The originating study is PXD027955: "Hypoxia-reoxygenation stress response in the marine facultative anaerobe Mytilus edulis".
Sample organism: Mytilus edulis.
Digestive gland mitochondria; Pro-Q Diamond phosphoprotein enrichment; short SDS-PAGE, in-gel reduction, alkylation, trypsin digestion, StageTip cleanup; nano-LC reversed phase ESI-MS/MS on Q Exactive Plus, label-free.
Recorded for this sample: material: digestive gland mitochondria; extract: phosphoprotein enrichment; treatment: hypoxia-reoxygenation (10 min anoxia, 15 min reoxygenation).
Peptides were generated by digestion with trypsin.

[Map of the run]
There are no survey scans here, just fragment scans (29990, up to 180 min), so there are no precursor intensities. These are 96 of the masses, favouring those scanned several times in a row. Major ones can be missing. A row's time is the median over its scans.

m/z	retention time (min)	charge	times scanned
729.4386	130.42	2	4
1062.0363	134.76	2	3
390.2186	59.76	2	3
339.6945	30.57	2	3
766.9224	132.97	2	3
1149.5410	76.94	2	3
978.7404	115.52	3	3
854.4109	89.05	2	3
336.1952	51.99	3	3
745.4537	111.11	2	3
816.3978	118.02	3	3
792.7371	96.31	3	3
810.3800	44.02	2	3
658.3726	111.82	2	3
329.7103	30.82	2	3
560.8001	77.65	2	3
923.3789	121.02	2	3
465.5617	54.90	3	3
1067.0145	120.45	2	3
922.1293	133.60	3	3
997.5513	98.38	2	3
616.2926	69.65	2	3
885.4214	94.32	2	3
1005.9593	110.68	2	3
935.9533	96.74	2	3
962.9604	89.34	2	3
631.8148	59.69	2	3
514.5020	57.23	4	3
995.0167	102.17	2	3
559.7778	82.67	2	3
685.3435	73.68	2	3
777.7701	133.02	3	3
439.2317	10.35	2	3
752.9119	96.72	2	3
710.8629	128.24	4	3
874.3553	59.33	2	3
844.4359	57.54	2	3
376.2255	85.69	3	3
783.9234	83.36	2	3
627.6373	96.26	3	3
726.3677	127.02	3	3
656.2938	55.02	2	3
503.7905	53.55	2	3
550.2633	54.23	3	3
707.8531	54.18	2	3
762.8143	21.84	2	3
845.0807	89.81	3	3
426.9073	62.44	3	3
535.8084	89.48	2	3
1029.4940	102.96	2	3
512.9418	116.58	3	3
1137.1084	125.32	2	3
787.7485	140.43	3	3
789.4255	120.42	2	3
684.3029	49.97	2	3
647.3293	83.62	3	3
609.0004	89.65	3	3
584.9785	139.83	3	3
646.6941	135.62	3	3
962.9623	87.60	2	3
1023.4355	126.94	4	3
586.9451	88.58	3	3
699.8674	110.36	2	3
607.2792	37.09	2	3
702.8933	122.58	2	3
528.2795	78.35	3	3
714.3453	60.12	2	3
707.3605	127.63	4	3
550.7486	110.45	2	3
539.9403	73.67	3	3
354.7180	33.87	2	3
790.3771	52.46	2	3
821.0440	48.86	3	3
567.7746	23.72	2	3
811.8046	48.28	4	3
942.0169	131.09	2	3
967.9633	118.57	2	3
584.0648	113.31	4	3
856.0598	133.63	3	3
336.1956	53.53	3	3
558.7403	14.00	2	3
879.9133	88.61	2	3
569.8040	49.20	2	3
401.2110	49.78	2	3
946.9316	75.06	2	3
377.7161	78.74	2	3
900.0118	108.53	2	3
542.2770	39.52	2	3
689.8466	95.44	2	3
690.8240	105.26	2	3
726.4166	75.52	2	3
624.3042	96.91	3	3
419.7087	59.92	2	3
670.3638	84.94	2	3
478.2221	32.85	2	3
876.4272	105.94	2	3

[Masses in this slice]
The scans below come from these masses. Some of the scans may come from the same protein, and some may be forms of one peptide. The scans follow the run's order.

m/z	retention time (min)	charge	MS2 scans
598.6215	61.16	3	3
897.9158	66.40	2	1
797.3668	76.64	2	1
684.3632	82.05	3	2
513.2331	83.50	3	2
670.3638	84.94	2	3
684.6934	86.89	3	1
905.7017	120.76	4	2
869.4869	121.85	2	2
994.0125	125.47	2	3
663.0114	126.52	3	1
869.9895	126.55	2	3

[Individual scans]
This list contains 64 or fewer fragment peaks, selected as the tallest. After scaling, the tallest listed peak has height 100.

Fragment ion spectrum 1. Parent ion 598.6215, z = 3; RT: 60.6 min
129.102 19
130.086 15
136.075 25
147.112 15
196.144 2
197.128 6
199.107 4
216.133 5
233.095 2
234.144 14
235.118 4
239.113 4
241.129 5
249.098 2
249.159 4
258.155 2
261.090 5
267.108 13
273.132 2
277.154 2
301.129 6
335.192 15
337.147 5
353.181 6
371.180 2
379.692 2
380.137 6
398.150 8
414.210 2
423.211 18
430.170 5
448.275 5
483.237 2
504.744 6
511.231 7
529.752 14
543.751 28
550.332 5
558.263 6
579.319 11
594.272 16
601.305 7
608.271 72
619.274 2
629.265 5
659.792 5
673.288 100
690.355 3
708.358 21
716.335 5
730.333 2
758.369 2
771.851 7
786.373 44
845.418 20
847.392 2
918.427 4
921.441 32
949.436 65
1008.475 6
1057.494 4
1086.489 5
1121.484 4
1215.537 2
Candidate peptides: {"TREGNDLYHEMITSK": 0.99}
From: ATP synthase subunit beta (MEDL_31158, A0A8S3S6H1)
Peak labels: y1-H2O = 129.102; y1-NH3 = 130.086; immonium Y = 136.075; y1 = 147.112; y2-H2O = 216.133; internal-EM-CO = 233.095; y2 = 234.144; internal-HE-CO = 239.113; b2-NH3 = 241.129; internal-HE-H2O = 249.098; internal-LY-CO = 249.159; b2 = 258.155; internal-EM = 261.090; internal-HE = 267.108; internal-YH-CO = 273.132; internal-LY = 277.154; internal-YH = 301.129; y3 = 335.192; b6^2+ = 337.147; internal-HEM-H2O = 380.137; internal-HEM = 398.150; y7-H2O^2+ = 414.210; y7^2+ = 423.211; internal-YHE = 430.170; y4 = 448.275; y8^2+ = 504.744; internal-HEMI = 511.231; b9^2+ = 543.751; b5 = 558.263; y5 = 579.319; b10^2+ = 608.271; b6 = 673.288; y6 = 708.358; b12^2+ = 730.333; b13-H2O^2+ = 771.851; b7 = 786.373; y7 = 845.418; a8 = 921.441; b8 = 949.436; y8 = 1008.475; b9 = 1086.489; b10 = 1215.537

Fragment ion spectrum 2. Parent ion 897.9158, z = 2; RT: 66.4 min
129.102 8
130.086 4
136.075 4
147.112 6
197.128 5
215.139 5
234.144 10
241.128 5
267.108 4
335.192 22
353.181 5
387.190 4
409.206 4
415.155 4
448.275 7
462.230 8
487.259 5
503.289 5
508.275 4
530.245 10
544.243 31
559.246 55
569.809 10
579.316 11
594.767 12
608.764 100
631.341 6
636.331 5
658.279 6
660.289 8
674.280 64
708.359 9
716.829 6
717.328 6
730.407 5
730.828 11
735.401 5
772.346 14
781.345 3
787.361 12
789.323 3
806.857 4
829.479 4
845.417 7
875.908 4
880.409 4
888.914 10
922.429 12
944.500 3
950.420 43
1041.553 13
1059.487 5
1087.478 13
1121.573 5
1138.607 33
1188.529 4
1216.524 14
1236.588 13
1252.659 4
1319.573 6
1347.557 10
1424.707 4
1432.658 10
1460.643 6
Relative to scan 1, the neutral mass is about 0.97 Da heavier. The peaks in common include scan 1's y1, y2, y3, y4, y5, y6 and y7. Shifted by that mass, divided by the ion's charge: that scan's b5 to 559.246, b7 to 787.361, b8 to 950.420, b9 to 1087.478, b9^2+ to 544.243.
Candidate peptides: {"TREGN[Deamidated]DLYHEMITSK": 0.99}
From: ATP synthase subunit beta (MEDL_31158, A0A8S3S6H1)
Peak labels: y1-H2O = 129.102; y1-NH3 = 130.086; immonium Y = 136.075; y1 = 147.112; internal-IT-H2O = 197.128; internal-IT = 215.139; y2 = 234.144; b2-NH3 = 241.128; internal-HE = 267.108; y3 = 335.192; y4 = 448.275; b9^2+ = 544.243; b5 = 559.246; y5 = 579.316; b10^2+ = 608.764; y6 = 708.359; b12^2+ = 730.828; b13-H2O^2+ = 772.346; b13^2+ = 781.345; b7 = 787.361; y7 = 845.417; parent-H2O^2+ = 888.914; a8 = 922.429; b8 = 950.420; a9 = 1059.487; b9 = 1087.478; y9 = 1121.573; a10 = 1188.529; b10 = 1216.524; y10 = 1236.588; a11 = 1319.573; b11 = 1347.557; a12 = 1432.658; b12 = 1460.643

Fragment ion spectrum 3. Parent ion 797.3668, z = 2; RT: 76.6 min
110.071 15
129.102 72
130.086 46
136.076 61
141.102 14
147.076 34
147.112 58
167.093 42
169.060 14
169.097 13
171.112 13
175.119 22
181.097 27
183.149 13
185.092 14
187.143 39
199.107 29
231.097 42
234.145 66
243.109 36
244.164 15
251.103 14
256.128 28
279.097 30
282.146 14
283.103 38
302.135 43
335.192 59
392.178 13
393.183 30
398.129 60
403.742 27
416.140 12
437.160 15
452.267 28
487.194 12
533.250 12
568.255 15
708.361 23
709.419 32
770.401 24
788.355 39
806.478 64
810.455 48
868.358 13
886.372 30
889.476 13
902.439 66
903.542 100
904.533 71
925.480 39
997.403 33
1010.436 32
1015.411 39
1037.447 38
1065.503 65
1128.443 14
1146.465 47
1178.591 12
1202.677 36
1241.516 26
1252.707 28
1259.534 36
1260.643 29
Compared with scan 1, the neutral mass is about 200.12 Da lighter. Shared peaks include that scan's y1, y2, y3 and y6. Moved by the same mass: scan 1's b9 to 886.372 (b7 here), b10 to 1015.411 (b8 here).
Candidate peptides: {"EGNDLYH[Carbamidomethyl]EMITSK": 0.90}
From: ATP synthase subunit beta (MEDL_31158, A0A8S3S6H1)
Peak labels: immonium H = 110.071; y1-H2O = 129.102; y1-NH3 = 130.086; immonium Y = 136.076; y1 = 147.112; b2-H2O = 169.060; y2 = 234.145; b3-H2O = 283.103; y3 = 335.192; b4-H2O = 398.129; b4 = 416.140; internal-YH[Carbamidomethyl]E = 487.194; y8^2+ = 533.250; internal-H[Carbamidomethyl]EMI = 568.255; y6 = 708.361; parent-H2O^2+ = 788.355; b7-H2O = 868.358; b7 = 886.372; y7 = 902.439; b8-H2O = 997.403; b8 = 1015.411; y8 = 1065.503; b9-H2O = 1128.443; y9 = 1178.591; b10-H2O = 1241.516; b10 = 1259.534

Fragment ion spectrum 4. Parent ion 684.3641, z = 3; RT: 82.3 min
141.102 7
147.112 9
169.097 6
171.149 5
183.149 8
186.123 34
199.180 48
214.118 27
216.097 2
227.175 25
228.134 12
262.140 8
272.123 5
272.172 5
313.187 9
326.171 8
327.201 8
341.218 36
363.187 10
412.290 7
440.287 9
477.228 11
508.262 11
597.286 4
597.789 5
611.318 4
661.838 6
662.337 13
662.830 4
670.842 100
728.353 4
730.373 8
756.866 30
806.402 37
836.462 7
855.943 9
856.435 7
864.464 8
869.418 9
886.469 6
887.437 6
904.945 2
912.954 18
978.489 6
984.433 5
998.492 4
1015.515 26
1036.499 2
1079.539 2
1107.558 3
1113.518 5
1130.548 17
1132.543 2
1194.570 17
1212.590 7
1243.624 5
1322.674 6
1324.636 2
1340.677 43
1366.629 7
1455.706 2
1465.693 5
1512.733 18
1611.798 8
Candidate peptides: {"IINVVGDPIDERGPVNTDK": 0.99}
From: ATP synthase subunit beta (MEDL_31158, A0A8S3S6H1)
Peak labels: y1 = 147.112; internal-NV-CO = 186.123; a2 = 199.180; internal-NV = 214.118; internal-NT = 216.097; b2 = 227.175; internal-IN = 228.134; y2 = 262.140; internal-VGD = 272.123; internal-NVV = 313.187; internal-DPI = 326.171; internal-INV = 327.201; b3 = 341.218; y3 = 363.187; a4 = 412.290; b4 = 440.287; y4 = 477.228; y9^2+ = 508.262; internal-PIDER = 611.318; y12-H2O^2+ = 661.838; y12-NH3^2+ = 662.337; y12^2+ = 670.842; y13^2+ = 728.353; y7 = 730.373; y14^2+ = 756.866; y15^2+ = 806.402; y16^2+ = 855.943; y8 = 886.469; y17^2+ = 912.954; y9-NH3 = 998.492; y9 = 1015.515; y10-NH3 = 1113.518; y10 = 1130.548; y11 = 1243.624; y12-H2O = 1322.674; y12 = 1340.677; y13 = 1455.706; y14 = 1512.733; y15 = 1611.798

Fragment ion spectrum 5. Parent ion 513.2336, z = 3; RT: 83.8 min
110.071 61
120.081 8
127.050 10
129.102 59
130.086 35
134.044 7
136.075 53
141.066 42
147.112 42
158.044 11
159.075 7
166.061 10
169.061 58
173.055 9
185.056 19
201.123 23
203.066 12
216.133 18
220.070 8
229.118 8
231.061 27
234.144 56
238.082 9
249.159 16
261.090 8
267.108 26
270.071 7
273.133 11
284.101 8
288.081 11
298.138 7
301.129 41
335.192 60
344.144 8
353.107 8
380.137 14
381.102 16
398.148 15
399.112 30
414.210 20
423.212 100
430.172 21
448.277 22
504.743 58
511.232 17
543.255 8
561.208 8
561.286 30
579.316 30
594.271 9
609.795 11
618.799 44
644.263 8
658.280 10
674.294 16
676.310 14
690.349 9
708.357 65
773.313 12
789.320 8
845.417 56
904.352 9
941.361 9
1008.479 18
Compared with scan 3, this peptide measures about 56.04 Da lighter. Shared peaks include scan 3's y1, y2, y3 and y6.
Candidate peptides: {"EGN[Deamidated]DLYHEMITSK": 0.99}
From: ATP synthase subunit beta (MEDL_31158, A0A8S3S6H1)
Peak labels: immonium H = 110.071; y1-H2O = 129.102; y1-NH3 = 130.086; immonium Y = 136.075; y1 = 147.112; a2 = 159.075; b2-H2O = 169.061; internal-GN[Deamidated] = 173.055; internal-DL-CO = 201.123; internal-N[Deamidated]D-CO = 203.066; y2-H2O = 216.133; internal-DL = 229.118; internal-N[Deamidated]D = 231.061; y2 = 234.144; internal-EM = 261.090; internal-HE = 267.108; internal-YH-CO = 273.133; internal-GN[Deamidated]D = 288.081; internal-YH = 301.129; y3 = 335.192; internal-N[Deamidated]DL = 344.144; internal-HEM-H2O = 380.137; internal-HEM = 398.148; b4-H2O = 399.112; y7-H2O^2+ = 414.210; y7^2+ = 423.212; internal-YHE = 430.172; y4 = 448.277; y8^2+ = 504.743; internal-HEMI = 511.232; internal-LYHE = 543.255; internal-YHEM = 561.208; y9^2+ = 561.286; y5 = 579.316; y10-H2O^2+ = 609.795; y10^2+ = 618.799; b11-NH3^2+ = 644.263; y11^2+ = 676.310; y6-H2O = 690.349; y6 = 708.357; y7 = 845.417; b8-H2O = 941.361; y8 = 1008.479

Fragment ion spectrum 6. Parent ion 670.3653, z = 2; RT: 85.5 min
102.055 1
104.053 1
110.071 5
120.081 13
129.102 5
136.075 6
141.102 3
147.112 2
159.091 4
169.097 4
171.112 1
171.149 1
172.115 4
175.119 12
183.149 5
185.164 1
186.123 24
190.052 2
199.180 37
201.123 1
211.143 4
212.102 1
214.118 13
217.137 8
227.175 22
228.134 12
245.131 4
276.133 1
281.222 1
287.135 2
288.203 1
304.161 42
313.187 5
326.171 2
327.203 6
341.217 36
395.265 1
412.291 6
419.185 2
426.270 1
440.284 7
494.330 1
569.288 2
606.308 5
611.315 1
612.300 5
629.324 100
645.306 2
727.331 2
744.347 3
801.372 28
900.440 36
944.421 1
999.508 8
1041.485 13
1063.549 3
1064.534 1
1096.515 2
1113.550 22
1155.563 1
Against scan 4, this peptide measures about 711.35 Da lighter. Recurring here: scan 4's b2, b3 and b4. Shifted by that mass: scan 4's y8 to 175.119 (y1 here), y9 to 304.161 (y2 here), y10 to 419.185 (y3 here), y12 to 629.324 (y5 here), y13 to 744.347 (y6 here).
Candidate peptides: {"IINVVGDPIDER": 0.99}
From: ATP synthase subunit beta (MEDL_31158, A0A8S3S6H1)
Peak labels: immonium E = 102.055; y1 = 175.119; internal-PI-CO = 183.149; internal-NV-CO = 186.123; a2 = 199.180; internal-PI = 211.143; internal-NV = 214.118; b2 = 227.175; internal-IN = 228.134; y2-NH3 = 287.135; y2 = 304.161; internal-NVV = 313.187; internal-DPI = 326.171; internal-INV = 327.203; b3 = 341.217; a4 = 412.291; y3 = 419.185; internal-INVV = 426.270; b4 = 440.284; y5-H2O = 611.315; y5-NH3 = 612.300; y5 = 629.324; y6 = 744.347; y7 = 801.372; y8 = 900.440; y9 = 999.508; y10-NH3 = 1096.515; y10 = 1113.550

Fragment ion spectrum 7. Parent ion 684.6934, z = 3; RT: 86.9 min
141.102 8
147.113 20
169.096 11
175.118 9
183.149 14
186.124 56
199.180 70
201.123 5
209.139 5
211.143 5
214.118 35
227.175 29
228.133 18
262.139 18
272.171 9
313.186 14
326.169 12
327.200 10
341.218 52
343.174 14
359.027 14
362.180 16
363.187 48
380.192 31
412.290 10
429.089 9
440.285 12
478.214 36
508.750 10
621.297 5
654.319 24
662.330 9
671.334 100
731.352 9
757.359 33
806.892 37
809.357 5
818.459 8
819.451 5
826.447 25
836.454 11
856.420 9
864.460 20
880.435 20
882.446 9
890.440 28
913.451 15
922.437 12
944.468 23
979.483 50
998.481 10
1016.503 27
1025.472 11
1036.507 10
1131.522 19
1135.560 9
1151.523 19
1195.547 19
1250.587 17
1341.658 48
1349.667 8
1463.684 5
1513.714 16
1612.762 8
Against scan 4, the neutral mass is about 0.99 Da heavier. Shared peaks include scan 4's b2, b3, b4, y1, y2 and y3. Shifted by that mass, divided by the ion's charge: scan 4's y4 to 478.214, y7 to 731.352, y9 to 1016.503, y9^2+ to 508.750, y10 to 1131.522.
Candidate peptides: {"IINVVGDPIDERGPVN[Deamidated]TDK": 0.99}
From: ATP synthase subunit beta (MEDL_31158, A0A8S3S6H1)
Peak labels: y1 = 147.113; internal-PI-CO = 183.149; internal-NV-CO = 186.124; a2 = 199.180; internal-PI = 211.143; internal-NV = 214.118; b2 = 227.175; internal-IN = 228.133; y2 = 262.139; internal-NVV = 313.186; internal-DPI = 326.169; internal-INV = 327.200; b3 = 341.218; internal-ERG = 343.174; y3 = 363.187; a4 = 412.290; b4 = 440.285; y4 = 478.214; y9^2+ = 508.750; y12-H2O^2+ = 662.330; y12^2+ = 671.334; y7 = 731.352; y14^2+ = 757.359; y15^2+ = 806.892; y16^2+ = 856.420; y17^2+ = 913.451; b18-H2O^2+ = 944.468; y9-H2O = 998.481; y9 = 1016.503; y10 = 1131.522; y12 = 1341.658; y14 = 1513.714; y15 = 1612.762

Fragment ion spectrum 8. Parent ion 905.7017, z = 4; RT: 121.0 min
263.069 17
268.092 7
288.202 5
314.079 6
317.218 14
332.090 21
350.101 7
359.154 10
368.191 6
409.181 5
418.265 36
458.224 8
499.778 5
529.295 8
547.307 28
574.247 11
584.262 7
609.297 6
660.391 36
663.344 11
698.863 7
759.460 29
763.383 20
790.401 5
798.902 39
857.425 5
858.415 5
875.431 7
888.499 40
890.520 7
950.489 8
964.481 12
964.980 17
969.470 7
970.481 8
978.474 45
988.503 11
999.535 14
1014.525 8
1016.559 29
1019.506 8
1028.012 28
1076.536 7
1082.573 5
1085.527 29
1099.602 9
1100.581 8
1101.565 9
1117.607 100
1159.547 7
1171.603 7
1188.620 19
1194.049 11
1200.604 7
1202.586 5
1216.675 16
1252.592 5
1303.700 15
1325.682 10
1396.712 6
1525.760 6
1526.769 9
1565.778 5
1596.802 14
Candidate peptides: {"GPVNTDKYLSIHAEAPDFVDM[Oxidation]SVTQEVLETGIK": 0.99}
From: a variant or close relative of ATP synthase subunit beta (MEDL_31158, A0A8S3S6H1)
Peak labels: internal-DM[Oxidation] = 263.069; y3 = 317.218; internal-DM[Oxidation]S-H2O = 332.090; internal-DM[Oxidation]S = 350.101; internal-TQE = 359.154; b4 = 368.191; internal-HAEA = 409.181; y4 = 418.265; internal-VTQE = 458.224; y9-H2O^2+ = 499.778; y5-H2O = 529.295; y5 = 547.307; internal-PDFVD = 574.247; b6 = 584.262; y6 = 660.391; b12^2+ = 663.344; b13^2+ = 698.863; y7 = 759.460; b14^2+ = 763.383; b15^2+ = 798.902; b8 = 875.431; y8 = 888.499; b18-H2O^2+ = 969.470; b18^2+ = 978.474; b9 = 988.503; y9-NH3 = 999.535; y9 = 1016.559; b19-NH3^2+ = 1019.506; b19^2+ = 1028.012; b20^2+ = 1085.527; y10-H2O = 1099.602; y10-NH3 = 1100.581; y10 = 1117.607; b11-NH3 = 1171.603; b11 = 1188.620; b22-NH3^2+ = 1194.049; y11 = 1216.675; y12 = 1303.700; b12 = 1325.682; b13 = 1396.712; b14 = 1525.760; b14 iso1 = 1526.769; y14 = 1565.778; b15 = 1596.802

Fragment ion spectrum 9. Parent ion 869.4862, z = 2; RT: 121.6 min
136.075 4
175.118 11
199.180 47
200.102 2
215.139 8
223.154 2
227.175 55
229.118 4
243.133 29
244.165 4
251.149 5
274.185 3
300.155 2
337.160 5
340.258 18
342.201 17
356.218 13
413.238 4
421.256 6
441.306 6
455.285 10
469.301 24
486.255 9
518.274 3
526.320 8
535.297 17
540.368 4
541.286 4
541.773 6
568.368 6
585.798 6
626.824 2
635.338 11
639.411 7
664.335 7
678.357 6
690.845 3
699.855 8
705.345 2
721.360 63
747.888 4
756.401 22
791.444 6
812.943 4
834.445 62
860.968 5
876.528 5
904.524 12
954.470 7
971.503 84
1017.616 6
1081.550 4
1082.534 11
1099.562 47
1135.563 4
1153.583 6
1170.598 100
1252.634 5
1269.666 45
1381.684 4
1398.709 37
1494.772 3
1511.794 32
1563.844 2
Candidate peptides: {"LILEVAQHLGENFVR": 0.99}
From: ATP synthase subunit beta (MEDL_31158, A0A8S3S6H1)
Peak labels: y1 = 175.118; a2 = 199.180; internal-AQ = 200.102; internal-LE-CO = 215.139; internal-HL-CO = 223.154; b2 = 227.175; internal-EV = 229.118; internal-LE = 243.133; internal-HL = 251.149; y2 = 274.185; internal-EVA = 300.155; internal-AQH = 337.160; b3 = 340.258; internal-LEV = 342.201; internal-ILE = 356.218; internal-LEVA = 413.238; y3 = 421.256; a4 = 441.306; internal-ILEV = 455.285; b4 = 469.301; y8^2+ = 486.255; y4-NH3 = 518.274; y4 = 535.297; y9-NH3^2+ = 541.773; b5 = 568.368; y10^2+ = 585.798; y11-NH3^2+ = 626.824; y11^2+ = 635.338; b6 = 639.411; y5 = 664.335; y12^2+ = 699.855; y6 = 721.360; y13-NH3^2+ = 747.888; y13^2+ = 756.401; y14^2+ = 812.943; y7 = 834.445; parent-NH3^2+ = 860.968; a8 = 876.528; b8 = 904.524; y8-NH3 = 954.470; y8 = 971.503; b9 = 1017.616; y9-H2O = 1081.550; y9-NH3 = 1082.534; y9 = 1099.562; y10 = 1170.598; y11-NH3 = 1252.634; y11 = 1269.666; y12-NH3 = 1381.684; y12 = 1398.709; y13-NH3 = 1494.772; y13 = 1511.794; b14 = 1563.844

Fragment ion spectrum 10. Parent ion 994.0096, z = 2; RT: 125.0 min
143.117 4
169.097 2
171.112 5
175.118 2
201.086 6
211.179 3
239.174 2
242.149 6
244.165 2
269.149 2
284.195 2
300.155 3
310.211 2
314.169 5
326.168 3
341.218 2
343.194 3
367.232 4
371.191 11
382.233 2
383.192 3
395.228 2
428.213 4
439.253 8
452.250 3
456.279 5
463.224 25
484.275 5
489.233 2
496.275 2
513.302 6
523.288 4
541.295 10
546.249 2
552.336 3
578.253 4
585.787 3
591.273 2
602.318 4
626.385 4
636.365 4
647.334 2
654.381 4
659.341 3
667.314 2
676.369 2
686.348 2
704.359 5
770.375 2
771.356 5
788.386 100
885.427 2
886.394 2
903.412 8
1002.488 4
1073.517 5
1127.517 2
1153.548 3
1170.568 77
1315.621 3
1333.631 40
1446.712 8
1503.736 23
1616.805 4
Candidate peptides: {"GIAELGIYPAVDPLDSNSR": 0.99}
From: ATP synthase subunit beta (MEDL_31158, A0A8S3S6H1)
Peak labels: a2 = 143.117; internal-PA = 169.097; b2 = 171.112; y1 = 175.118; internal-AE = 201.086; b3 = 242.149; internal-LGI = 284.195; internal-ELG = 300.155; internal-IAE = 314.169; internal-DPL = 326.168; a4 = 343.194; b4 = 371.191; internal-PAVD = 383.192; a5 = 456.279; y4 = 463.224; b5 = 484.275; a6 = 513.302; b6-H2O = 523.288; b6 = 541.295; y5 = 578.253; y11^2+ = 585.787; a7 = 626.385; b7-H2O = 636.365; b7 = 654.381; y12^2+ = 667.314; y7-H2O = 770.375; y7-NH3 = 771.356; y7 = 788.386; y8-NH3 = 886.394; y8 = 903.412; y9 = 1002.488; y10 = 1073.517; y11-NH3 = 1153.548; y11 = 1170.568; y12-H2O = 1315.621; y12 = 1333.631; y13 = 1446.712; y14 = 1503.736

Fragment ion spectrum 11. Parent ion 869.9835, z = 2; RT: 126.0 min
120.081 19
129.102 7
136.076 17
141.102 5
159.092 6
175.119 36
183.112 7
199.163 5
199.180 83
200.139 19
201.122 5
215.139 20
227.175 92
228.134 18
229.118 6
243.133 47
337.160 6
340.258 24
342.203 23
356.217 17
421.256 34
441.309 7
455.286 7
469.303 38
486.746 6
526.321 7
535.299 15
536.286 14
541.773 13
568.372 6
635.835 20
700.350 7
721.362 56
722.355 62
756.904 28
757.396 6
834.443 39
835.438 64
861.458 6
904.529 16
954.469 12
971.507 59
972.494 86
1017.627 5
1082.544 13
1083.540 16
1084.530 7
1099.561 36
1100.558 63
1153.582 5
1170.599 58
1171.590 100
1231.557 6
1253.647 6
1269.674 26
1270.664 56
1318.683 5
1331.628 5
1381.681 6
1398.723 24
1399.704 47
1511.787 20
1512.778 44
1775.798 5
Relative to scan 9, the neutral mass is about 0.99 Da heavier. Recurring here: that scan's b2, b3, b4, b5, b8, b9, y1 and y3. Shifted by that mass, divided by the ion's charge: that scan's y4 to 536.286, y6 to 722.355, y7 to 835.438, y8 to 972.494, y8^2+ to 486.746.
Candidate peptides: {"LILEVAQHLGEN[Deamidated]FVR": 0.95}
From: ATP synthase subunit beta (MEDL_31158, A0A8S3S6H1)
Peak labels: immonium F = 120.081; y1 = 175.119; a2 = 199.180; internal-EV-CO = 201.122; internal-LE-CO = 215.139; b2 = 227.175; internal-EV = 229.118; internal-LE = 243.133; b3 = 340.258; internal-LEV = 342.203; internal-ILE = 356.217; y3 = 421.256; a4 = 441.309; internal-ILEV = 455.286; b4 = 469.303; y8^2+ = 486.746; y4 = 536.286; y9-H2O^2+ = 541.773; b5 = 568.372; y11^2+ = 635.835; y12^2+ = 700.350; y6 = 722.355; y13^2+ = 756.904; y7 = 835.438; parent-NH3^2+ = 861.458; b8 = 904.529; y8-H2O = 954.469; y8 = 972.494; b9 = 1017.627; y9-H2O = 1082.544; y9-NH3 = 1083.540; y9 = 1100.558; y10-H2O = 1153.582; y10 = 1171.590; y11-NH3 = 1253.647; y11 = 1270.664; b12 = 1318.683; y12-H2O = 1381.681; y12 = 1399.704; y13 = 1512.778

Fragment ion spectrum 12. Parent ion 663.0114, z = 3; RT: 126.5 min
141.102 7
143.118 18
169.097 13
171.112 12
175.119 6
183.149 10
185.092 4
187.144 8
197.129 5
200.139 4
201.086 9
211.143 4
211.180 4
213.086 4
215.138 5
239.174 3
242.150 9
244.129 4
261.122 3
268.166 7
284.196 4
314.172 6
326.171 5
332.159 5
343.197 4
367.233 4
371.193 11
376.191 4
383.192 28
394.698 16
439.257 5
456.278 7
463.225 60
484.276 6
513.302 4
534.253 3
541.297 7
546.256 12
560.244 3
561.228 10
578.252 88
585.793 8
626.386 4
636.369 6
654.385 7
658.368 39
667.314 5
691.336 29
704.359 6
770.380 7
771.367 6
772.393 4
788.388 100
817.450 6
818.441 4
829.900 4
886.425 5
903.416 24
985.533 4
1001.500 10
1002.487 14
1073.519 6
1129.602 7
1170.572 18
The same neutral mass as scan 10, at another charge, but 2 min later. The peaks in common include scan 10's y4, y5, y7, y8, y9, y10, y11 and y11^2+.
Candidate peptides: {"GIAELGIYPAVDPLDSNSR": 0.99}
From: ATP synthase subunit beta (MEDL_31158, A0A8S3S6H1)
Peak labels: internal-PA-CO = 141.102; a2 = 143.118; internal-PA = 169.097; b2 = 171.112; y1 = 175.119; internal-PL-CO = 183.149; internal-DP-CO = 185.092; internal-AE = 201.086; internal-PL = 211.143; internal-DP = 213.086; b3 = 242.150; internal-YP = 261.122; internal-PAV = 268.166; internal-LGI = 284.196; internal-IAE = 314.172; internal-DPL = 326.171; internal-YPA = 332.159; a4 = 343.197; b4 = 371.193; y3 = 376.191; internal-PAVD = 383.192; y7^2+ = 394.698; a5 = 456.278; y4 = 463.225; b5 = 484.276; a6 = 513.302; b6 = 541.297; y5-H2O = 560.244; y5-NH3 = 561.228; y5 = 578.252; y11^2+ = 585.793; a7 = 626.386; b7-H2O = 636.369; b7 = 654.385; y6 = 691.336; y7-H2O = 770.380; y7-NH3 = 771.367; y7 = 788.388; b8 = 817.450; y8 = 903.416; b10 = 985.533; y9 = 1002.487; y10 = 1073.519; y11 = 1170.572

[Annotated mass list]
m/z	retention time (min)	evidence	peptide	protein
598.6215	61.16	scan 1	TREGNDLYHEMITSK	ATP synthase subunit beta (A0A8S3S6H1)
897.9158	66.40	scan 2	TREGN[Deamidated]DLYHEMITSK	ATP synthase subunit beta (A0A8S3S6H1)
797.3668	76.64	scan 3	EGNDLYH[Carbamidomethyl]EMITSK	ATP synthase subunit beta (A0A8S3S6H1)
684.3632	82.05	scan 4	IINVVGDPIDERGPVNTDK	ATP synthase subunit beta (A0A8S3S6H1)
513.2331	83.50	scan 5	EGN[Deamidated]DLYHEMITSK	ATP synthase subunit beta (A0A8S3S6H1)
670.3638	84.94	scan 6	IINVVGDPIDER	ATP synthase subunit beta (A0A8S3S6H1)
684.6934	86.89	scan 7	IINVVGDPIDERGPVN[Deamidated]TDK	ATP synthase subunit beta (A0A8S3S6H1)
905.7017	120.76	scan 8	GPVNTDKYLSIHAEAPDFVDM[Oxidation]SVTQEVLETGIK	a variant or close relative of ATP synthase subunit beta (A0A8S3S6H1)
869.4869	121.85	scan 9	LILEVAQHLGENFVR	ATP synthase subunit beta (A0A8S3S6H1)
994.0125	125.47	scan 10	GIAELGIYPAVDPLDSNSR	ATP synthase subunit beta (A0A8S3S6H1)
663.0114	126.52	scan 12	GIAELGIYPAVDPLDSNSR	ATP synthase subunit beta (A0A8S3S6H1)
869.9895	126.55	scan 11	LILEVAQHLGEN[Deamidated]FVR	ATP synthase subunit beta (A0A8S3S6H1)

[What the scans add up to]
- Scans 1, 2, 3, 4, 5, 6, 7, 8, 9, 10, 11 and 12: 7 peptides of ATP synthase subunit beta (MEDL_31158, A0A8S3S6H1) or of its close relatives.